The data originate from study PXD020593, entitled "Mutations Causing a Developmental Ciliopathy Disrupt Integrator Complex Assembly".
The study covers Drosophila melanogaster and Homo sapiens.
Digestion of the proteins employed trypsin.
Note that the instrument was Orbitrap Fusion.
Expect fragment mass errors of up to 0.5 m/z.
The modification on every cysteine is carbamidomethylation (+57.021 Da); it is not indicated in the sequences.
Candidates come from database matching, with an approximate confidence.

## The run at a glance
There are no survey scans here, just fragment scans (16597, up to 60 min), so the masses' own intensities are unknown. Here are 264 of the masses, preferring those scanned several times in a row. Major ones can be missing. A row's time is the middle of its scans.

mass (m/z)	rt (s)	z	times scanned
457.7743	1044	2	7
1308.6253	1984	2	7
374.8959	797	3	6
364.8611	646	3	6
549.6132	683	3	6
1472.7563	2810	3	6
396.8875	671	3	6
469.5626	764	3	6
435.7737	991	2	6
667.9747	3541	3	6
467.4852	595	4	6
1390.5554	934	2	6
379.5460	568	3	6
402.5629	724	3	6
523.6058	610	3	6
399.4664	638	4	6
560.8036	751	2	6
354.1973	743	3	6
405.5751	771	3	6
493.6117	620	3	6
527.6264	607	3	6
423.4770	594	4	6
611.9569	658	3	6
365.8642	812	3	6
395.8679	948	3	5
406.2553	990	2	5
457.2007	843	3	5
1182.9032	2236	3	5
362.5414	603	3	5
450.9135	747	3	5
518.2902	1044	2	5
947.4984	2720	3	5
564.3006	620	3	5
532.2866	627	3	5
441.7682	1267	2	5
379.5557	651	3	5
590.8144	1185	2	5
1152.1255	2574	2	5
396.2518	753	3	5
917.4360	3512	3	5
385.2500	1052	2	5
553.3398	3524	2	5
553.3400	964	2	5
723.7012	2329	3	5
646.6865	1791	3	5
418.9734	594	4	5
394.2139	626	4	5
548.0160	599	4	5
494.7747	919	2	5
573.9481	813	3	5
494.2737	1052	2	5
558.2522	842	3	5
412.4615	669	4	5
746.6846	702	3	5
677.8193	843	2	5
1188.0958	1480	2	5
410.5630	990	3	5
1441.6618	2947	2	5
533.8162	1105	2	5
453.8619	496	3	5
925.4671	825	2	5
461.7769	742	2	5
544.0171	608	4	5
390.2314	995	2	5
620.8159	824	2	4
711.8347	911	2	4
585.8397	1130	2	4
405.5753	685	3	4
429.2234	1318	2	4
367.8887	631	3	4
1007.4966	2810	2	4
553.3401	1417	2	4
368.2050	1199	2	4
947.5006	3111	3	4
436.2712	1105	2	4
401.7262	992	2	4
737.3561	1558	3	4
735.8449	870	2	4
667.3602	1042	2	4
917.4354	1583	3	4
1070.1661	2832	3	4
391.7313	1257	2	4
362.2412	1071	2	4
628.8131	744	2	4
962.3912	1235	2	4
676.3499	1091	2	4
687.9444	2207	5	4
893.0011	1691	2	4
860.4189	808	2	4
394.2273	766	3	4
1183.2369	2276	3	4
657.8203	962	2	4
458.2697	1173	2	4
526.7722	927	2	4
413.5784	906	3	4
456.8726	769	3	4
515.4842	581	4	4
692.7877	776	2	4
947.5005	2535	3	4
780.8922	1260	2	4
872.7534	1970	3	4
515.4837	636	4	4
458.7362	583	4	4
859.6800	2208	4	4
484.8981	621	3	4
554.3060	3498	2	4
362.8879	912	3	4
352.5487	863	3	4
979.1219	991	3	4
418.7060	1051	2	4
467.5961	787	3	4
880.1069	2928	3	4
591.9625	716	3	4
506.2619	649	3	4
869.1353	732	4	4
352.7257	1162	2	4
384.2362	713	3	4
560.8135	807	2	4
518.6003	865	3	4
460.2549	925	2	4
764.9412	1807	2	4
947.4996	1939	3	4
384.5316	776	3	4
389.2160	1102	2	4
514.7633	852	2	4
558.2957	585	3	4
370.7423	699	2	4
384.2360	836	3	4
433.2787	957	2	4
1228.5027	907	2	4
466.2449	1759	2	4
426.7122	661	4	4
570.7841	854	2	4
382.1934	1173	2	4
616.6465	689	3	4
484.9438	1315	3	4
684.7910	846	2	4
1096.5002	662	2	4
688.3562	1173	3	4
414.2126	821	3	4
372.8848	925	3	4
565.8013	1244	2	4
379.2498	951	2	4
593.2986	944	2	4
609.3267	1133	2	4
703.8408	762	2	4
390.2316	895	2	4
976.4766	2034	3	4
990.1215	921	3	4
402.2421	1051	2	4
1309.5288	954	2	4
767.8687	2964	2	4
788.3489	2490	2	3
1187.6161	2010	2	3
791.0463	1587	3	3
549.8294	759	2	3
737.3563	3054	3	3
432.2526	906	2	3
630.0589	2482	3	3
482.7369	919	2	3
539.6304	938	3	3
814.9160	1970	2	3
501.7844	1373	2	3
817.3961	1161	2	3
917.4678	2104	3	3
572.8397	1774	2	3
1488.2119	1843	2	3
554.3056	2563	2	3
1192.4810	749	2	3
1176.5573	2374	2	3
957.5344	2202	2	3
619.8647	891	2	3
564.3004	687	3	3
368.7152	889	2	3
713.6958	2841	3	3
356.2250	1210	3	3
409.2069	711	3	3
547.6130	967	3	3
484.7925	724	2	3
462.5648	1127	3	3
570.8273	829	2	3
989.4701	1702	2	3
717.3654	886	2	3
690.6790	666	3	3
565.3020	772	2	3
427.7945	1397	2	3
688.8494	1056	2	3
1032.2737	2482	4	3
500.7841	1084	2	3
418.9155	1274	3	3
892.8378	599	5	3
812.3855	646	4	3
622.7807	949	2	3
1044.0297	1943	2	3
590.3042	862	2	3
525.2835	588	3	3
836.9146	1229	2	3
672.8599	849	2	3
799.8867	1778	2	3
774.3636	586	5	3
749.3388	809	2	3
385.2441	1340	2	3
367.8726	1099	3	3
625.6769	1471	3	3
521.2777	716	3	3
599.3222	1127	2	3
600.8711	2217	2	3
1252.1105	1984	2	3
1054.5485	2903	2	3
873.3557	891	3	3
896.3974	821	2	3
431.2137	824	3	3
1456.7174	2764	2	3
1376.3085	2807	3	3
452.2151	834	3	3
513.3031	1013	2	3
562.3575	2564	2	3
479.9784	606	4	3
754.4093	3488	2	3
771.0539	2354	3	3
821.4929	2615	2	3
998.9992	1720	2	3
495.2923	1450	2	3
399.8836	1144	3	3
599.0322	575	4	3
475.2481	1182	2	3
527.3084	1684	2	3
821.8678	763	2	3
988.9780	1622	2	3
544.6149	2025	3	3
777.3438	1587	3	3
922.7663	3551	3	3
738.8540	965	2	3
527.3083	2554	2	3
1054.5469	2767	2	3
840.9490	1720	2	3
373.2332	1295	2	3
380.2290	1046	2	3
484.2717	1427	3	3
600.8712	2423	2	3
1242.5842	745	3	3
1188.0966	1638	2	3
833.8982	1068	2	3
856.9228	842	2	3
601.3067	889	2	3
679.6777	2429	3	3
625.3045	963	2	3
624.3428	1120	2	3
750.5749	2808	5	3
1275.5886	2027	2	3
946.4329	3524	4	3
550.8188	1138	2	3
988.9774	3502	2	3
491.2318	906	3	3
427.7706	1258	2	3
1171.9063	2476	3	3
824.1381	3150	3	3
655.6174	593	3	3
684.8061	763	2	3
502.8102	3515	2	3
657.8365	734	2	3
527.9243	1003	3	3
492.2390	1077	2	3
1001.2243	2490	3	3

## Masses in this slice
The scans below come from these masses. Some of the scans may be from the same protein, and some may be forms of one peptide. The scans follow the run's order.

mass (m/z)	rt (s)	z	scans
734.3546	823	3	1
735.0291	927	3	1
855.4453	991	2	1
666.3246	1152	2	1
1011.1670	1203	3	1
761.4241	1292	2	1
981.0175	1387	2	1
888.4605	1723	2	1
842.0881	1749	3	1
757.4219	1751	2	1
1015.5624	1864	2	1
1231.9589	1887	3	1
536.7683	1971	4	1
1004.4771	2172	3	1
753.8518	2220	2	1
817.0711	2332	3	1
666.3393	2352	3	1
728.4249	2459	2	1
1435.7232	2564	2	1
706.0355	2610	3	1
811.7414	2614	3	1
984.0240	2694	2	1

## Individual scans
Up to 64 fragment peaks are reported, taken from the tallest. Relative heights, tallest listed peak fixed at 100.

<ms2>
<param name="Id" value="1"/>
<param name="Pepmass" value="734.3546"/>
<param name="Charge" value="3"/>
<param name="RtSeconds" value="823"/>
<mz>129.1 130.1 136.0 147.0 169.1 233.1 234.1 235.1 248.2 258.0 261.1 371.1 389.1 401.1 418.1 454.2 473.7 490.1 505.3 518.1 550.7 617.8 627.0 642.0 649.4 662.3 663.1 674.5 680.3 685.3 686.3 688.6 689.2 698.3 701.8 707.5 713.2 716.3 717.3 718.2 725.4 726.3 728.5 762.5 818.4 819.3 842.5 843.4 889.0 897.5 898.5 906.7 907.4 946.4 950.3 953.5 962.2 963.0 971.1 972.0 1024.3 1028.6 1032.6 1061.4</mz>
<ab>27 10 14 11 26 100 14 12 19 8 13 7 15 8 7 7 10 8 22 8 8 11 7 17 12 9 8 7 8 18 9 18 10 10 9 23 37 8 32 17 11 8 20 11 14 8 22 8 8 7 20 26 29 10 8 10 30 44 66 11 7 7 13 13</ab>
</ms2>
Matched peaks:
* 129.1 = y1-H2O
* 136.0 = immonium Y
* 147.0 = y1
* 233.1 = a2
* 248.2 = y2
* 261.1 = b2
* 371.1 = b3-H2O
* 389.1 = b3
* 473.7 = y8²⁺
* 490.1 = a4
* 505.3 = y4
* 518.1 = b4
* 662.3 = y11²⁺
* 713.2 = y12²⁺
* 717.3 = y6
* 718.2 = y6 iso1
* 728.5 = p-H2O³⁺
* 762.5 = y13²⁺
* 818.4 = y7
* 819.3 = y7 iso1
* 842.5 = y14²⁺
* 907.4 = y15²⁺
* 946.4 = y8
* 971.1 = y16²⁺
* 1024.3 = b8-NH3
* 1061.4 = y9
Proposed peptides:
1) M(+15.99)IQECVTYVDKTPDKETK	secure, 99%
Source protein: GH11341p (Rpn5, Q9V3Z4)

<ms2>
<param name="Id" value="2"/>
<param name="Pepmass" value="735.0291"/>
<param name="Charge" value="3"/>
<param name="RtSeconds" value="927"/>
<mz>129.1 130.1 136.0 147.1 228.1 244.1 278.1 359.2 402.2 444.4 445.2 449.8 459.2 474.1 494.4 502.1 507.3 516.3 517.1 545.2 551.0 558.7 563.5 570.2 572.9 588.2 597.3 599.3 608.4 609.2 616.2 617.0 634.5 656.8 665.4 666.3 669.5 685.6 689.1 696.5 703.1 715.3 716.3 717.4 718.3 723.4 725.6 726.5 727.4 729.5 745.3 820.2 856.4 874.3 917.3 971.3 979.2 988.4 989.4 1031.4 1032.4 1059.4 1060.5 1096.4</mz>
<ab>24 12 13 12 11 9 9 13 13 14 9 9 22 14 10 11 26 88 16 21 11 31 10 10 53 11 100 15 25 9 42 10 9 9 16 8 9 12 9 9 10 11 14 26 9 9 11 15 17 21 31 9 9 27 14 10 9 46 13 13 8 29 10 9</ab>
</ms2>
Matched peaks:
* 147.1 = y1
* 228.1 = y2-H2O
* 359.2 = b6²⁺
* 459.2 = b8²⁺
* 474.1 = y4
* 516.3 = b9²⁺
* 545.2 = y5
* 572.9 = b10²⁺
* 599.3 = b11-H2O²⁺ or y6-NH3
* 608.4 = b11²⁺
* 616.2 = y6
* 617.0 = y6 iso1
* 665.4 = b12²⁺
* 717.4 = b6
* 718.3 = b6 iso1
* 745.3 = y7
* 856.4 = b16-H2O²⁺ or y8-H2O
* 874.3 = y8
* 917.3 = b8
* 971.3 = y9-NH3
* 988.4 = y9
* 989.4 = y9 iso1
* 1031.4 = b9
* 1032.4 = b9 iso1
* 1059.4 = y10
* 1060.5 = y10 iso1
Proposed peptides:
1) IDHTLHAENLANEEAANNVK	secure, 99%
Source protein: U5 small nuclear ribonucleoprotein 200 kDa helicase (Brr2, Q9VUV9)

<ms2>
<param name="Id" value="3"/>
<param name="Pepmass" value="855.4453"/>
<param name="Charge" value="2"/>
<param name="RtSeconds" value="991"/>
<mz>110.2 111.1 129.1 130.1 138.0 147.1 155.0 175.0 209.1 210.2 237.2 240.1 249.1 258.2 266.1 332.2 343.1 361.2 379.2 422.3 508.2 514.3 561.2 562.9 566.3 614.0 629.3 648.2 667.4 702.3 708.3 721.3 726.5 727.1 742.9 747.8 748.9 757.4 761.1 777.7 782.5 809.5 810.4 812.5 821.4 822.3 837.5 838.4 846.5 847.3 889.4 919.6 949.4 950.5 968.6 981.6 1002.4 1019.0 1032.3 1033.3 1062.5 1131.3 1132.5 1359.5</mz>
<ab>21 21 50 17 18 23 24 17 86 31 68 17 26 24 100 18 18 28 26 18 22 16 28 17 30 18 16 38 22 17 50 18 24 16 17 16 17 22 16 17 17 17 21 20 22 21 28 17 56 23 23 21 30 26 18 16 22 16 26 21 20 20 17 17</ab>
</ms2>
Matched peaks:
* 129.1 = y1-H2O
* 147.1 = y1
* 249.1 = b2-NH3
* 266.1 = b2
* 361.2 = b3-H2O
* 379.2 = b3
* 508.2 = b4
* 561.2 = y5 or b5-H2O
* 566.3 = y10²⁺
* 648.2 = y6
* 708.3 = b6
* 782.5 = b14²⁺
* 821.4 = b7
* 846.5 = p-H2O²⁺
* 889.4 = y8
* 949.4 = b8
* 1002.4 = y9
* 1062.5 = b9
Proposed peptides:
1) HQIEAELQISATNQK	secure, 99%
Source protein: RE23139p1 (CG32920, Q9VEC8)

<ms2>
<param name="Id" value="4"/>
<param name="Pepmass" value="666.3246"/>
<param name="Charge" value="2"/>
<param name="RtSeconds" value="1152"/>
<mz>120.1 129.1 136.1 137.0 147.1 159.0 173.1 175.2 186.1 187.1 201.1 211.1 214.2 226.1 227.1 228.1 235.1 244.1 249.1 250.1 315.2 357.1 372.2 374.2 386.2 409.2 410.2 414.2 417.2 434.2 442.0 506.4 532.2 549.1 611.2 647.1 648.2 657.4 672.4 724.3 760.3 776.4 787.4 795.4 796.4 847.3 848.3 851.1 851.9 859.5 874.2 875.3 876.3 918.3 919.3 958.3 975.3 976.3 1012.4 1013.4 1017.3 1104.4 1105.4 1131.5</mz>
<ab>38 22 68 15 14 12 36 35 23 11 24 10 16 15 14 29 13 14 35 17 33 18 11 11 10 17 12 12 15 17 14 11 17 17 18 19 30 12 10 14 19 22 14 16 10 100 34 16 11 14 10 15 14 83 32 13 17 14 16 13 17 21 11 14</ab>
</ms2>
Matched peaks:
* 175.2 = y1
* 211.1 = b2-NH3
* 228.1 = b2
* 315.2 = y5-H2O²⁺
* 357.1 = b3
* 417.2 = y3
* 532.2 = y4
* 647.1 = y5
* 657.4 = p-H2O²⁺
* 760.3 = y6
* 847.3 = y7
* 848.3 = y7 iso1
* 958.3 = y8-NH3
* 975.3 = y8
* 1104.4 = y9
* 1105.4 = y9 iso1
Proposed peptides:
1) INEQSLDDLER	secure, 99%
Source protein: RE23139p1 (CG32920, Q9VEC8)

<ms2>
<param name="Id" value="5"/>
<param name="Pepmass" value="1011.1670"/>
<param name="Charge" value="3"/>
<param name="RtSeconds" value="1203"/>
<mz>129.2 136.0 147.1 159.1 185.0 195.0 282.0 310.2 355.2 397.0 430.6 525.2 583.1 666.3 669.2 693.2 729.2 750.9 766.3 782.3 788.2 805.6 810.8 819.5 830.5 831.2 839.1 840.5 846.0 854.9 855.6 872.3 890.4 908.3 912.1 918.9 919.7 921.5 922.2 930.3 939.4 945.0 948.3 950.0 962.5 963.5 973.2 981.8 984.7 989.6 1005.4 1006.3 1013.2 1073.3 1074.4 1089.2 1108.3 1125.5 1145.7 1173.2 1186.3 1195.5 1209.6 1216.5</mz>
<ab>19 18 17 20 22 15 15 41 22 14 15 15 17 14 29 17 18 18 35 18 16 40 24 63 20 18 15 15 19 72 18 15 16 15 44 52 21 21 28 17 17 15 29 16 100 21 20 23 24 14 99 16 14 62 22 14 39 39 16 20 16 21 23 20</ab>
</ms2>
Matched peaks:
* 136.0 = immonium Y
* 147.1 = y1
* 185.0 = b2
* 282.0 = b3-NH3
* 310.2 = y2
* 397.0 = y3
* 525.2 = b5
* 669.2 = y6
* 750.9 = b14²⁺ or b21³⁺
* 766.3 = y14²⁺
* 782.3 = y7
* 819.5 = b15²⁺
* 846.0 = b16-H2O²⁺
* 854.9 = b16²⁺
* 908.3 = y17²⁺ or b26³⁺
* 912.1 = y25³⁺
* 918.9 = b17²⁺
* 950.0 = y26³⁺
* 962.5 = b18²⁺
* 1005.4 = p-H2O³⁺
* 1108.3 = y10
* 1125.5 = b21²⁺
* 1173.2 = b22-H2O²⁺
* 1195.5 = y11
* 1216.5 = b11
Proposed peptides:
1) SPNPEPLRPIDNIGHAQSPNDISNASYK	secure, 99%
Source protein: Anastral spindle 2, isoform A (ana2, Q9XZ31)

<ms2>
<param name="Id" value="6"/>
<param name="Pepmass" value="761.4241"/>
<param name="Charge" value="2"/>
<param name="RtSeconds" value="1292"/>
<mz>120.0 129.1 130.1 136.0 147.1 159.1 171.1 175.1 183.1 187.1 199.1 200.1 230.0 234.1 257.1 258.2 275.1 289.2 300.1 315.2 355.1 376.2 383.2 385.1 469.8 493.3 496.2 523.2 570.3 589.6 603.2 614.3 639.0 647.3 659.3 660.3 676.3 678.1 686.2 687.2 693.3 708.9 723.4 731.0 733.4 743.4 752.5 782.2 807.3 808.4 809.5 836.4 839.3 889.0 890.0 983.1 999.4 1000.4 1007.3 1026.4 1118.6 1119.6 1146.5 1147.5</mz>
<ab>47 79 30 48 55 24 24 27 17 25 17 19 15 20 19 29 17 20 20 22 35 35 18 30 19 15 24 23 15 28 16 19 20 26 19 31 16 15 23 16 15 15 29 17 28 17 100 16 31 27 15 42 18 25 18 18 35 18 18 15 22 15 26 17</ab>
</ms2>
Matched peaks:
* 120.0 = immonium F
* 129.1 = y1-H2O
* 136.0 = immonium Y
* 147.1 = y1
* 257.1 = y2-H2O
* 275.1 = y2
* 376.2 = y3
* 385.1 = b3
* 523.2 = y4
* 647.3 = y11²⁺
* 686.2 = y5
* 723.4 = b7
* 752.5 = p-H2O²⁺
* 836.4 = b8
* 999.4 = b9
* 1000.4 = b9 iso1
* 1118.6 = a10
* 1146.5 = b10
* 1147.5 = b10 iso1
Proposed peptides:
1) IDRPAGIIYFTQK	secure, 99%
Source protein: GH11341p (Rpn5, Q9V3Z4)

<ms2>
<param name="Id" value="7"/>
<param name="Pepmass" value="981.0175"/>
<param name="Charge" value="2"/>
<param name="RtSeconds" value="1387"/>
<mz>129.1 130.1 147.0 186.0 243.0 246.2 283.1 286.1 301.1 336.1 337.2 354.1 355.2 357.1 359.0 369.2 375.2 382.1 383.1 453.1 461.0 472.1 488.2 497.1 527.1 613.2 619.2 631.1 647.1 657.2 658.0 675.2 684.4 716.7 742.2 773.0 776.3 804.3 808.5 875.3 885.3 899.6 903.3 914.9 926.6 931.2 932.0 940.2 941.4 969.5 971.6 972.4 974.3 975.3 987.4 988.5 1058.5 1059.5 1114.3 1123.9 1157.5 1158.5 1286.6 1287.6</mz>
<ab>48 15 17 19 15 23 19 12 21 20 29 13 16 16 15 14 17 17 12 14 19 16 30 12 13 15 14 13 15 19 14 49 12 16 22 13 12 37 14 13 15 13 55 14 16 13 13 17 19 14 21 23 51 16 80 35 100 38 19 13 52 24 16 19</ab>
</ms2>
Matched peaks:
* 129.1 = y1-H2O
* 147.0 = y1
* 186.0 = b2
* 246.2 = y2
* 283.1 = b3-H2O
* 301.1 = b3
* 357.1 = y3-H2O
* 375.2 = y3
* 461.0 = b4
* 488.2 = y4
* 647.1 = a6
* 657.2 = b6-H2O
* 675.2 = b6
* 684.4 = y6-H2O
* 776.3 = a7
* 804.3 = b7
* 875.3 = a8
* 885.3 = b8-H2O
* 903.3 = b8
* 969.5 = y9-H2O
* 974.3 = b9
* 975.3 = b9 iso1
* 987.4 = y9
* 988.5 = y9 iso1
* 1058.5 = y10
* 1059.5 = y10 iso1
* 1157.5 = y11
* 1158.5 = y11 iso1
* 1286.6 = y12
Proposed peptides:
1) GKDCTIEVAPTSTILEVK	secure, 99%
Source protein: RE23139p1 (CG32920, Q9VEC8)

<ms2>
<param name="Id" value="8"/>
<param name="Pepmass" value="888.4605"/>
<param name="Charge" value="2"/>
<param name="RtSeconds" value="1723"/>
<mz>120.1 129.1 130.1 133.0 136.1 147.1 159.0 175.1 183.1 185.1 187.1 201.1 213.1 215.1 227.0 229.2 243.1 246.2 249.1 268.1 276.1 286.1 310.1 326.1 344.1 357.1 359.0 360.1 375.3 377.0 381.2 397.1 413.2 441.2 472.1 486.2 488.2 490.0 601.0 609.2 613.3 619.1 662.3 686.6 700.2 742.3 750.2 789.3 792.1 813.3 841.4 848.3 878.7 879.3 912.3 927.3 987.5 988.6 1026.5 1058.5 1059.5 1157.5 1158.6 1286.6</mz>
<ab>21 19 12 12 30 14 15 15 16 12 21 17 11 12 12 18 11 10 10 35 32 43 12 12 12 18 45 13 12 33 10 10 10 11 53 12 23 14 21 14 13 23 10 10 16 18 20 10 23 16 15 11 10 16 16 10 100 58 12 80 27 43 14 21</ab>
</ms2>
Relative to scan 7, this peptide measures about 185.11 Da lighter. The peaks in common include scan 7's y1, y2, y3, y4, y9, y10, y11 and y12. Shifted by that mass: that scan's b4 to 276.1 (b2 here), b6 to 490.0 (b4 here), b7 to 619.1 (b5 here), b9 to 789.3 (b7 here).
Matched peaks:
* 129.1 = y1-H2O
* 147.1 = y1
* 246.2 = y2
* 276.1 = b2
* 357.1 = y3-H2O
* 359.0 = b3-H2O
* 360.1 = b3-H2O iso1
* 375.3 = y3
* 377.0 = b3
* 472.1 = b4-H2O
* 488.2 = y4
* 490.0 = b4
* 619.1 = b5
* 700.2 = b6-H2O
* 789.3 = b7
* 879.3 = p-H2O²⁺
* 987.5 = y9
* 988.6 = y9 iso1
* 1058.5 = y10
* 1059.5 = y10 iso1
* 1157.5 = y11
* 1158.6 = y11 iso1
* 1286.6 = y12
Proposed peptides:
1) DCTIEVAPTSTILEVK	secure, 99%
Source protein: RE23139p1 (CG32920, Q9VEC8)

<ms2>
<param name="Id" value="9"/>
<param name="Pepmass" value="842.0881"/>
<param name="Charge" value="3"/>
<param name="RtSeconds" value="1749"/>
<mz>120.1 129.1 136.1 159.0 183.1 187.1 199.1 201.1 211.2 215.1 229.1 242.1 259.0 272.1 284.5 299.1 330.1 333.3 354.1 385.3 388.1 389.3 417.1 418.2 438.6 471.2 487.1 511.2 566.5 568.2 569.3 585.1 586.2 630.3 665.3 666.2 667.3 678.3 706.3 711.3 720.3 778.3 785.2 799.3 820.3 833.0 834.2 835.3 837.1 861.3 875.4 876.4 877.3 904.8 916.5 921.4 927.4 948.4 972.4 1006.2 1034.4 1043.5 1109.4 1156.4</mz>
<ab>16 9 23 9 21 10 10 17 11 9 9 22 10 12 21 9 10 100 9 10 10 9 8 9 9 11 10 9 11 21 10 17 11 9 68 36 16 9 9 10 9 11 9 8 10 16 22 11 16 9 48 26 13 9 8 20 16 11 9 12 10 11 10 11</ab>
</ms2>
Matched peaks:
* 136.1 = immonium Y
* 183.1 = b2-H2O
* 201.1 = b2
* 229.1 = y2-NH3
* 333.3 = y6²⁺
* 471.2 = y4
* 568.2 = y5
* 569.3 = y5 iso1
* 665.3 = y6
* 666.2 = y6 iso1
* 778.3 = y7
* 785.2 = b7
* 875.4 = y8
* 876.4 = y8 iso1
* 927.4 = y16²⁺
* 948.4 = b8
* 1043.5 = b9-H2O
Proposed peptides:
1) LSPIMQDYIAEEEEPLPPPQAR selected as M+1	probable, 90%
Source protein: Anastral spindle 2, isoform A (ana2, Q9XZ31)

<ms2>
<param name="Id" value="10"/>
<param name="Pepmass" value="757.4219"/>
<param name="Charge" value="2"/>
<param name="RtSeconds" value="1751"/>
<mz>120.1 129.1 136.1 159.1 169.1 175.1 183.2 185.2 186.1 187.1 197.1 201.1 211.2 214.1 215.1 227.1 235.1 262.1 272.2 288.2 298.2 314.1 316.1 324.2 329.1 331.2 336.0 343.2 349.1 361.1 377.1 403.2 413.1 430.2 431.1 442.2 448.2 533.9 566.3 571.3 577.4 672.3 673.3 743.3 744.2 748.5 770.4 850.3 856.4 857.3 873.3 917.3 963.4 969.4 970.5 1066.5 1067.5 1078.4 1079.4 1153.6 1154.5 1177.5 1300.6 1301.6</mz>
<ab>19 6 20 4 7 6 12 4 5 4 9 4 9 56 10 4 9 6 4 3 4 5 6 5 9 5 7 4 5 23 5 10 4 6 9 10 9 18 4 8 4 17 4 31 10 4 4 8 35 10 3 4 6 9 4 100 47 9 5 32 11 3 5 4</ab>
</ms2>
Matched peaks:
* 120.1 = immonium F
* 175.1 = y1
* 186.1 = a2
* 197.1 = b2-NH3
* 214.1 = b2
* 272.2 = y2
* 329.1 = y3
* 343.2 = b3-H2O
* 361.1 = b3
* 430.2 = b4-H2O
* 431.1 = b4-NH3
* 442.2 = y4
* 448.2 = b4
* 533.9 = y10²⁺
* 571.3 = y5
* 577.4 = y11²⁺
* 672.3 = y6
* 673.3 = y6 iso1
* 743.3 = y7
* 744.2 = y7 iso1
* 748.5 = p-H2O²⁺
* 856.4 = y8
* 857.3 = y8 iso1
* 969.4 = y9
* 970.5 = y9 iso1
* 1066.5 = y10
* 1067.5 = y10 iso1
* 1153.6 = y11
* 1154.5 = y11 iso1
* 1300.6 = y12
* 1301.6 = y12 iso1
Proposed peptides:
1) VNFSPILATELGPR	secure, 99%
Source protein: Anastral spindle 2, isoform A (ana2, Q9XZ31)

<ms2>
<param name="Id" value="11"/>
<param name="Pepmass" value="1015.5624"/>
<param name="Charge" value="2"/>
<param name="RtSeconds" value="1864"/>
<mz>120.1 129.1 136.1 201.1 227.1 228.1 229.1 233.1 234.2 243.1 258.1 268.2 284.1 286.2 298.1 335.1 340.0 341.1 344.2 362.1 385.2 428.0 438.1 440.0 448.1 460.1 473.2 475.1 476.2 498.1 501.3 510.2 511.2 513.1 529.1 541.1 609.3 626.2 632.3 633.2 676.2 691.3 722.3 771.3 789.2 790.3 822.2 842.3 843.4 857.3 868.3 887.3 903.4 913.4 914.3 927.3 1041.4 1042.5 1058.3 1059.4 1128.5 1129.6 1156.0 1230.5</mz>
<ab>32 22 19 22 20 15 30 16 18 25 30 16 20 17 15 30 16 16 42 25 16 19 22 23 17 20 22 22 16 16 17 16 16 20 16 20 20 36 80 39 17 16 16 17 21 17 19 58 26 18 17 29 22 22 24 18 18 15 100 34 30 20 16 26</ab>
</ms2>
Matched peaks:
* 120.1 = immonium F
* 129.1 = y1-H2O
* 335.1 = y3
* 344.2 = b3-H2O
* 362.1 = b3
* 448.1 = y4
* 475.1 = b4
* 632.3 = y6
* 633.2 = y6 iso1
* 771.3 = b7-H2O
* 789.2 = b7
* 842.3 = y8
* 843.4 = y8 iso1
* 913.4 = y9
* 1041.4 = y10
* 1128.5 = y11
* 1129.6 = y11 iso1
Proposed peptides:
1) ITFLEGQLSQAPLPSITSK	secure, 99%
Source protein: LD02225p (Utx, Q9VL07)

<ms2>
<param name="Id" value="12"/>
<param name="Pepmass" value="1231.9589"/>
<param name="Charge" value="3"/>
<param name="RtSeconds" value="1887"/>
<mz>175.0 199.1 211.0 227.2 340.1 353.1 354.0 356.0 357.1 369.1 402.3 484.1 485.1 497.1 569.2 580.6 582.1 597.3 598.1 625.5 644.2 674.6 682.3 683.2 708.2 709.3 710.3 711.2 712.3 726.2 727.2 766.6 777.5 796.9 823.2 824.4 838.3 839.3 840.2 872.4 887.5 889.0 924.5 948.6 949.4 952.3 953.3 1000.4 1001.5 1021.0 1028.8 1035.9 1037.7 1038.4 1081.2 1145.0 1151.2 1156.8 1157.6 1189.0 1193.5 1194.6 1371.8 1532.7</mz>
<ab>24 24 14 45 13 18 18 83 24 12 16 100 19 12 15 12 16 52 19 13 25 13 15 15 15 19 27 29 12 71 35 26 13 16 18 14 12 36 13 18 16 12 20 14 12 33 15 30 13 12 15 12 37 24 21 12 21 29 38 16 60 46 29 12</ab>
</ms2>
Matched peaks:
* 175.0 = y1
* 199.1 = a2
* 227.2 = b2 or b4²⁺
* 582.1 = b5
* 644.2 = y5
* 682.3 = a6
* 710.3 = b6
* 766.6 = y13²⁺
* 823.2 = b7
* 872.4 = y7
* 952.3 = b8
* 953.3 = b8 iso1
* 1000.4 = y8
* 1001.5 = y8 iso1
* 1037.7 = y19²⁺
* 1081.2 = y20²⁺ or y29³⁺
* 1145.0 = y21²⁺
* 1156.8 = y31³⁺
* 1193.5 = y22²⁺
* 1371.8 = y25²⁺
Proposed peptides:
1) LLPEEQLEPVCPQSPMAATAPSPHIQLDLENIR	secure, 99%
Source protein: Anastral spindle 2, isoform A (ana2, Q9XZ31)

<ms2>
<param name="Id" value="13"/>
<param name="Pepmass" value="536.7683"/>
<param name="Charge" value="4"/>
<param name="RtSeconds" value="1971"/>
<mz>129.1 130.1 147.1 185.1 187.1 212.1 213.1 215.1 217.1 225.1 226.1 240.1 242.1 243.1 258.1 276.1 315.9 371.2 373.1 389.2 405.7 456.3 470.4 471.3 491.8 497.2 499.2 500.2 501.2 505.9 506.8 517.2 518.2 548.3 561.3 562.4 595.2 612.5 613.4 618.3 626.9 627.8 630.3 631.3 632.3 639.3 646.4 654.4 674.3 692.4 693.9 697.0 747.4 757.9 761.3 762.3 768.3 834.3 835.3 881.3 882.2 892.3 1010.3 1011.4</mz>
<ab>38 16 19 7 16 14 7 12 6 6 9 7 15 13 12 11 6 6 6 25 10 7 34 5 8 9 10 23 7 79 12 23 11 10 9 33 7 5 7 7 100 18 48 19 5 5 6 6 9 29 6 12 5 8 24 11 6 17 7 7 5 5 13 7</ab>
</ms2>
Matched peaks:
* 129.1 = y1-H2O
* 147.1 = y1
* 215.1 = a2
* 225.1 = b2-H2O
* 226.1 = b2-NH3
* 258.1 = y2-H2O
* 276.1 = y2
* 371.2 = y3-H2O
* 389.2 = y3
* 405.7 = b7²⁺
* 470.4 = b8²⁺
* 499.2 = y4-H2O
* 500.2 = y4-NH3
* 501.2 = y4-NH3 iso1
* 505.9 = b9²⁺
* 517.2 = y4
* 518.2 = y4 iso1
* 562.4 = b10²⁺
* 626.9 = b11²⁺
* 630.3 = y5
* 631.3 = y5 iso1
* 692.4 = b12²⁺
* 757.9 = b13²⁺
* 761.3 = y6
* 762.3 = y6 iso1
* 892.3 = y7
* 1010.3 = b9
* 1011.4 = b9 iso1
Proposed peptides:
1) KNPDAFHEAIEMMLQLEK	secure, 99%
Source protein: GH11341p (Rpn5, Q9V3Z4)

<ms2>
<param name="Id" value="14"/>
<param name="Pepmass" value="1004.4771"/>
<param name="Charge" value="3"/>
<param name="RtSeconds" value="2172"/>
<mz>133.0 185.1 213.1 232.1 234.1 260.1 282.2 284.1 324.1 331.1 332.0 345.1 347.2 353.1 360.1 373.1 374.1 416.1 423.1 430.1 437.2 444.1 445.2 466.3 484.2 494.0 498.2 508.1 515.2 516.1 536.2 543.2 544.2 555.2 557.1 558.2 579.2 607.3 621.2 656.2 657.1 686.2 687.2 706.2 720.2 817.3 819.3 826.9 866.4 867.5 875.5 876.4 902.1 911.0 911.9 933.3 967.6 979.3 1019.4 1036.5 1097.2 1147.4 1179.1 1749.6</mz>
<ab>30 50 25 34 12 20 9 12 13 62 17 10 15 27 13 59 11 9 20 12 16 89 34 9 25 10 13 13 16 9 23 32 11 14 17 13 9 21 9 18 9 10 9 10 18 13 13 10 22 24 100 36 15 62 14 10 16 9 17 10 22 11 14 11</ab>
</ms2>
Matched peaks:
* 185.1 = a2
* 213.1 = b2
* 234.1 = y2
* 345.1 = a3
* 347.2 = y3
* 373.1 = b3
* 374.1 = b3 iso1
* 416.1 = a4
* 444.1 = b4
* 445.2 = b4 iso1
* 466.3 = y4-H2O
* 484.2 = y4
* 515.2 = a5
* 543.2 = b5
* 544.2 = b5 iso1
* 555.2 = y5
* 656.2 = b6
* 657.1 = b6 iso1
* 686.2 = y6
* 817.3 = y7
* 819.3 = b7
* 826.9 = y14²⁺
* 866.4 = y15-H2O²⁺
* 875.5 = y15²⁺
* 911.0 = y16²⁺
* 967.6 = y17²⁺
* 979.3 = b8
* 1019.4 = y9
* 1097.2 = y19²⁺
* 1147.4 = y10
* 1749.6 = y15
Proposed peptides:
1) LVCAVLYCVLAPFDNEQSDMMAHLSK	secure, 99%
Source protein: GH11341p (Rpn5, Q9V3Z4)

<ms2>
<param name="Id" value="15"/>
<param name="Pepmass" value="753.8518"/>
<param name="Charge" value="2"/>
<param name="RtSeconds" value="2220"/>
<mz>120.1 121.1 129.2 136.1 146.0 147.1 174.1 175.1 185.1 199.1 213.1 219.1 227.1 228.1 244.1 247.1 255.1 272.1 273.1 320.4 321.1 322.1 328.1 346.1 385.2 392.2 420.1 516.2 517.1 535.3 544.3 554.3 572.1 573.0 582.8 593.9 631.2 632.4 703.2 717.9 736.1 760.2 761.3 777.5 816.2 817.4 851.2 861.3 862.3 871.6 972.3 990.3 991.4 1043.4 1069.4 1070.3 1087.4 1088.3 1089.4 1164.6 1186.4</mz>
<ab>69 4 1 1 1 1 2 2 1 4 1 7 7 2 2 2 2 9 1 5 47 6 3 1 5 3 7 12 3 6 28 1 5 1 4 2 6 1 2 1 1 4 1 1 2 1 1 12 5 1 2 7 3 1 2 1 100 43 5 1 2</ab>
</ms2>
Matched peaks:
* 120.1 = immonium F
* 174.1 = b1
* 255.1 = y2-NH3
* 272.1 = y2
* 321.1 = b2
* 385.2 = y3
* 392.2 = a3
* 420.1 = b3
* 516.2 = y4
* 517.1 = b4
* 535.3 = y9-H2O²⁺
* 544.3 = y9²⁺
* 593.9 = y10²⁺
* 631.2 = y5
* 632.4 = y5 iso1
* 760.2 = y6
* 761.3 = y6 iso1
* 861.3 = y7
* 862.3 = y7 iso1
* 990.3 = y8
* 1087.4 = y9
* 1088.3 = y9 iso1
Proposed peptides:
1) (+42.01)-MFVPETEDMLPR	secure, 99%
Source protein: Anastral spindle 2, isoform A (ana2, Q9XZ31)

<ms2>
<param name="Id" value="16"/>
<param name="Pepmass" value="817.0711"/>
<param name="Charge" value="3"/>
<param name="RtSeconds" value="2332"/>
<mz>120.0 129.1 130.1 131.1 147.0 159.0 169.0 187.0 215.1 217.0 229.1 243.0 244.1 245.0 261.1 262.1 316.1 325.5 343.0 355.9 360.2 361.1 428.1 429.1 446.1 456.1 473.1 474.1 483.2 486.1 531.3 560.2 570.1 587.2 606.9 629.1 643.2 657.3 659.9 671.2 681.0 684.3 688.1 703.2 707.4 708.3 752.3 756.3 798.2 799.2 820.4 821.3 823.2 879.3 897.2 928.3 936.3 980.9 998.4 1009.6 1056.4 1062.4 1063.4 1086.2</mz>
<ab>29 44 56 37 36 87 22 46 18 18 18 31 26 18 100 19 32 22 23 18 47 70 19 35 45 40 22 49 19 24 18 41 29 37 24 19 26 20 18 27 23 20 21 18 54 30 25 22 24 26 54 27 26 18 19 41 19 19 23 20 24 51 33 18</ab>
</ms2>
Matched peaks:
* 129.1 = y1-H2O
* 147.0 = y1
* 243.0 = y2-H2O
* 261.1 = y2
* 343.0 = b4-H2O or y3-NH3
* 360.2 = y3
* 361.1 = b4
* 474.1 = b5
* 560.2 = y5
* 587.2 = b11²⁺ or b6
* 684.3 = b7-NH3
* 707.4 = y6
* 708.3 = y6 iso1
* 820.4 = y7
* 821.3 = y7 iso1
* 1062.4 = y9
* 1063.4 = y9 iso1
Proposed peptides:
1) SASDILNNWATDVNQLM(+15.99)SLVNK	secure, 99%
Source protein: GH11341p (Rpn5, Q9V3Z4)

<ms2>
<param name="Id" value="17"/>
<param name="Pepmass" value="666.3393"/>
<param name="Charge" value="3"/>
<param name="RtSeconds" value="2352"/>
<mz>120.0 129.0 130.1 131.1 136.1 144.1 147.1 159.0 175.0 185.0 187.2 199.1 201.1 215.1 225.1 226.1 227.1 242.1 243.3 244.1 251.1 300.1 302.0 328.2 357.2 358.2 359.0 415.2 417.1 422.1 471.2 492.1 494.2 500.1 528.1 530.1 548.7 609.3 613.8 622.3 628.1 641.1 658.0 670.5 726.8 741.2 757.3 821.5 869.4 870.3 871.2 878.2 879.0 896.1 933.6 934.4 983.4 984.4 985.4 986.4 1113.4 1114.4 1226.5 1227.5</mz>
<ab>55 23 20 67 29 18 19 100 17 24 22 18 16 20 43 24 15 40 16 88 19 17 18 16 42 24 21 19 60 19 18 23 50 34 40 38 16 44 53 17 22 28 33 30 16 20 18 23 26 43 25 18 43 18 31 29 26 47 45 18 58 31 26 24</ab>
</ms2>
Matched peaks:
* 120.0 = immonium F
* 129.0 = y1-H2O
* 147.1 = y1
* 159.0 = immonium W
* 225.1 = b2-NH3
* 242.1 = b2
* 244.1 = y2
* 357.2 = y3
* 494.2 = y4
* 609.3 = y5
* 613.8 = y10²⁺
* 641.1 = b5-NH3
* 670.5 = y11²⁺
* 869.4 = y7
* 878.2 = y14²⁺
* 984.4 = y8
* 1113.4 = y9
* 1114.4 = y9 iso1
* 1226.5 = y10
* 1227.5 = y10 iso1
Proposed peptides:
1) LQDDWLLEDFLDHLPK	secure, 99%
Source protein: E3 ubiquitin-protein ligase Fancl (Fancl, Q8T913)

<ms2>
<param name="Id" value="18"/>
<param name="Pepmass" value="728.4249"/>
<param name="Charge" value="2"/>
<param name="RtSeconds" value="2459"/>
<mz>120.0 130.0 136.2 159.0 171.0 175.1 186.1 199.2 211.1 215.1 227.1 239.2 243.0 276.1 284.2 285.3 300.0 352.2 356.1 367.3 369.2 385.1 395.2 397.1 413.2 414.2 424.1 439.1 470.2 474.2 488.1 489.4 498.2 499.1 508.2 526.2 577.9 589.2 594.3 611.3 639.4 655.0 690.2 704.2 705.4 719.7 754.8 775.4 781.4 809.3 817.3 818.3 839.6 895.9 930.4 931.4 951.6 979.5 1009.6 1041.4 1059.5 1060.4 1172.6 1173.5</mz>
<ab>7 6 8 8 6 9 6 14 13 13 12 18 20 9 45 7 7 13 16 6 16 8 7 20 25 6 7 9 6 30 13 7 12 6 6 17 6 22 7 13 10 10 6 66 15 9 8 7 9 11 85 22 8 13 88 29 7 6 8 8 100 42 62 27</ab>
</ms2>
Matched peaks:
* 171.0 = b2
* 175.1 = y1
* 276.1 = y2
* 284.2 = b3
* 369.2 = a4
* 397.1 = b4
* 474.2 = y4
* 498.2 = a5
* 508.2 = b5-H2O
* 526.2 = b5
* 577.9 = y10-H2O²⁺
* 589.2 = y5
* 611.3 = a6
* 639.4 = b6
* 704.2 = y6
* 705.4 = y6 iso1
* 817.3 = y7
* 818.3 = y7 iso1
* 930.4 = y8
* 931.4 = y8 iso1
* 1041.4 = y9-H2O
* 1059.5 = y9
* 1060.4 = y9 iso1
* 1172.6 = y10
* 1173.5 = y10 iso1
Proposed peptides:
1) IGILELIDDVVTR	secure, 99%
Source protein: Brickwall, isoform A (brwl, Q9VLA6)

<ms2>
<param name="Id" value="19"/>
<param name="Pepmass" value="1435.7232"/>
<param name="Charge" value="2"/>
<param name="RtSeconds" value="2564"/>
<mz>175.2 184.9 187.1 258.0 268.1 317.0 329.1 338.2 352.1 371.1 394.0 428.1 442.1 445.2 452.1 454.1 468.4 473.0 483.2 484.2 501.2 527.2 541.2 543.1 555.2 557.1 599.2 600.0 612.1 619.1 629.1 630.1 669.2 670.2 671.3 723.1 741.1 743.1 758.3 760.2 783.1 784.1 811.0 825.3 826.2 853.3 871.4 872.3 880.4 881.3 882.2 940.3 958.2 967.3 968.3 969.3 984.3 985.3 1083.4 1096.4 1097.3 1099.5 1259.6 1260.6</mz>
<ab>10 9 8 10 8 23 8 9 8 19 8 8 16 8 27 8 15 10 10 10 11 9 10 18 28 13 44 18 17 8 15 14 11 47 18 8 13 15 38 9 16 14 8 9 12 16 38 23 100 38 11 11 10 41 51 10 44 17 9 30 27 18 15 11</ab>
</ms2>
Matched peaks:
* 175.2 = y1
* 317.0 = b4
* 338.2 = y2
* 452.1 = y3
* 473.0 = a6
* 483.2 = b6-H2O
* 501.2 = b6
* 599.2 = y4
* 600.0 = y4 iso1
* 612.1 = b7-NH3
* 629.1 = b7
* 670.2 = y5
* 671.3 = y5 iso1
* 741.1 = b8-NH3
* 758.3 = b8
* 783.1 = y6
* 853.3 = b9-H2O
* 871.4 = b9
* 872.3 = b9 iso1
* 880.4 = y7
* 881.3 = y7 iso1
* 967.3 = y8
* 984.3 = b10
* 985.3 = b10 iso1
* 1096.4 = y9
* 1259.6 = y10
* 1260.6 = y10 iso1
Proposed peptides:
1) GGSDLAQELILSLQNAYESPLAFNYR selected as M+1	probable, 90%
Source protein: Ribosomal RNA-processing protein 42 (Rrp42, Q29QQ9)

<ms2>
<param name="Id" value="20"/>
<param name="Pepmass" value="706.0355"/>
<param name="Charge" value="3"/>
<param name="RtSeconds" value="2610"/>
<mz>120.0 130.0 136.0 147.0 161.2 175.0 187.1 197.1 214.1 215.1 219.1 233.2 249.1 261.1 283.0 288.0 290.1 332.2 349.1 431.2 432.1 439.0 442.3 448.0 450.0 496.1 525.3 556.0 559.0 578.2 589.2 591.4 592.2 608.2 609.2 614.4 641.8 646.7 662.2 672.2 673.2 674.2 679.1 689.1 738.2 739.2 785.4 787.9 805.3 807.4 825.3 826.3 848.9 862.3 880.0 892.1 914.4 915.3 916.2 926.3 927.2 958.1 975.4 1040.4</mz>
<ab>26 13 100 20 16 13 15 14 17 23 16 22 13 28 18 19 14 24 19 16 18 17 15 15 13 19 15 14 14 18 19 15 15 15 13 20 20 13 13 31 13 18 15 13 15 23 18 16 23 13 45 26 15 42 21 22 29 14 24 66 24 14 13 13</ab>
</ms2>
Matched peaks:
* 120.0 = a1
* 130.0 = y1-NH3
* 136.0 = immonium Y
* 147.0 = y1
* 175.0 = y3²⁺
* 219.1 = b2
* 349.1 = y3
* 431.2 = b4
* 496.1 = y4
* 646.7 = b11²⁺
* 672.2 = b6
* 673.2 = b6 iso1
* 738.2 = y6
* 785.4 = b7
* 825.3 = y7
* 826.3 = y7 iso1
* 914.4 = b8
* 915.3 = b8 iso1
* 926.3 = y8
* 927.2 = y8 iso1
Proposed peptides:
1) M(+15.99)ALVQLLEYLTSELM(+15.99)TTK	secure, 99%
Source protein: SD08037p (CG5913, Q960C1)

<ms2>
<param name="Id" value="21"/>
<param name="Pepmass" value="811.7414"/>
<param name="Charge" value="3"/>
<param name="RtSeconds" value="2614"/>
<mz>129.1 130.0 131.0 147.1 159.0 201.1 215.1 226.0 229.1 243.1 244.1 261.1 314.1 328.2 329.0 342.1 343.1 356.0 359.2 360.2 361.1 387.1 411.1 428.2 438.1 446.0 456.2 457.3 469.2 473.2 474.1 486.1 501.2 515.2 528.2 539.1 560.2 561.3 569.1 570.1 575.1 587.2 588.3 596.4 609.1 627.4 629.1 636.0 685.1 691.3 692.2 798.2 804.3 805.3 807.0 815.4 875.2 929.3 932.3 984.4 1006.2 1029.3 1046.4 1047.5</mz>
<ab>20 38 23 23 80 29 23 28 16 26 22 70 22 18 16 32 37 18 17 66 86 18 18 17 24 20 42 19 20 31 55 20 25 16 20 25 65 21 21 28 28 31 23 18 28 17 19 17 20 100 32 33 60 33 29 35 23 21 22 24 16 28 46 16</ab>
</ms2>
Relative to scan 16, this peptide measures about 15.99 Da lighter. The peaks in common include scan 16's b4, b5, y1, y2, y3 and y5. Moved by the same mass: scan 16's y6 to 691.3, y7 to 804.3, y9 to 1046.4.
Matched peaks:
* 130.0 = y1-NH3
* 147.1 = y1
* 243.1 = y2-H2O
* 261.1 = y2
* 342.1 = y3-H2O
* 343.1 = y3-NH3 or b4-H2O
* 360.2 = y3
* 361.1 = b4
* 456.2 = b5-H2O or y4-NH3
* 473.2 = y4
* 474.1 = b5
* 560.2 = y5
* 561.3 = y5 iso1
* 587.2 = b6 or b11²⁺
* 691.3 = y6
* 692.2 = y6 iso1
* 804.3 = y7
* 805.3 = y7 iso1
* 815.4 = b8 or b15²⁺
* 984.4 = b9-NH3
* 1046.4 = y9
* 1047.5 = y9 iso1
Proposed peptides:
1) SASDILNNWATDVNQLMSLVNK	secure, 99%
Source protein: GH11341p (Rpn5, Q9V3Z4)

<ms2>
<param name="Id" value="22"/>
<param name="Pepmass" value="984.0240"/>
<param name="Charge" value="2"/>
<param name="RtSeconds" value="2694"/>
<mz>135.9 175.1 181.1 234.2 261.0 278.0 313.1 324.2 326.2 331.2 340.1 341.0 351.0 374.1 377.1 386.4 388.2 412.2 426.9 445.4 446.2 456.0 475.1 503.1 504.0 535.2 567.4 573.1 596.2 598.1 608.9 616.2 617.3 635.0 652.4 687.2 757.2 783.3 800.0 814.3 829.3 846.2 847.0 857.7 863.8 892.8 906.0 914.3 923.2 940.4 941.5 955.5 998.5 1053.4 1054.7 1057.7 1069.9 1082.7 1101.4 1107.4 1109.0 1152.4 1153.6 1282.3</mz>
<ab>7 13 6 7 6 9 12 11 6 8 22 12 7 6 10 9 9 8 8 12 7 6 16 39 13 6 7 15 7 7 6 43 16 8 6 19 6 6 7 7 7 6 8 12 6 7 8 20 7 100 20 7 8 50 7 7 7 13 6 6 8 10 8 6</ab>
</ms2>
Matched peaks: nothing assigned
Proposed peptides: not identified

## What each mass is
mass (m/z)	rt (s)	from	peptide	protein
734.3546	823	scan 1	M(+15.99)IQECVTYVDKTPDKETK	Rpn5
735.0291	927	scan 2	IDHTLHAENLANEEAANNVK	Brr2
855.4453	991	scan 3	HQIEAELQISATNQK	RE23139p1 (Q9VEC8)
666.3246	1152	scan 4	INEQSLDDLER	RE23139p1 (Q9VEC8)
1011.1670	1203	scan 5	SPNPEPLRPIDNIGHAQSPNDISNASYK	ana2
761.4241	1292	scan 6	IDRPAGIIYFTQK	Rpn5
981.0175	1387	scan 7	GKDCTIEVAPTSTILEVK	RE23139p1 (Q9VEC8)
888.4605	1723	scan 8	DCTIEVAPTSTILEVK	RE23139p1 (Q9VEC8)
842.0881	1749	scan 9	LSPIMQDYIAEEEEPLPPPQAR selected as M+1	ana2
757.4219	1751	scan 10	VNFSPILATELGPR	ana2
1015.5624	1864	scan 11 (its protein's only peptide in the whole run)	ITFLEGQLSQAPLPSITSK	Utx (rests on one peptide)
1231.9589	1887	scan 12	LLPEEQLEPVCPQSPMAATAPSPHIQLDLENIR	ana2
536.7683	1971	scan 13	KNPDAFHEAIEMMLQLEK	Rpn5
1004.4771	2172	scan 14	LVCAVLYCVLAPFDNEQSDMMAHLSK	Rpn5
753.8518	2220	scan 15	(+42.01)-MFVPETEDMLPR	ana2
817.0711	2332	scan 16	SASDILNNWATDVNQLM(+15.99)SLVNK	Rpn5
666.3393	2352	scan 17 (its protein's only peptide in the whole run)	LQDDWLLEDFLDHLPK	Fancl (rests on one peptide)
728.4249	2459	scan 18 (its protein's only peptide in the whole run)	IGILELIDDVVTR	brwl (rests on one peptide)
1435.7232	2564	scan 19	GGSDLAQELILSLQNAYESPLAFNYR selected as M+1	Rrp42
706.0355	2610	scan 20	M(+15.99)ALVQLLEYLTSELM(+15.99)TTK	SD08037p (Q960C1)
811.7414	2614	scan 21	SASDILNNWATDVNQLMSLVNK	Rpn5
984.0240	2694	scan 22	unlabelled	-

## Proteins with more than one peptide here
- Scans 1, 6, 13, 14, 16 and 21: 5 peptides of GH11341p (Rpn5, Q9V3Z4). These scans cover residues 35-52, 104-121, 314-339, 447-459 and 461-482 of its 502 residues.
- Scans 3, 4, 7 and 8: 4 peptides of RE23139p1 (CG32920, Q9VEC8). These scans cover residues 10-42 and 109-119 of its 130 residues.
- Scans 5, 9, 10, 12 and 15: 5 peptides of Anastral spindle 2, isoform A (ana2, Q9XZ31). These scans cover residues 1-12, 81-94, 256-277, 348-375 and 382-414 of its 420 residues.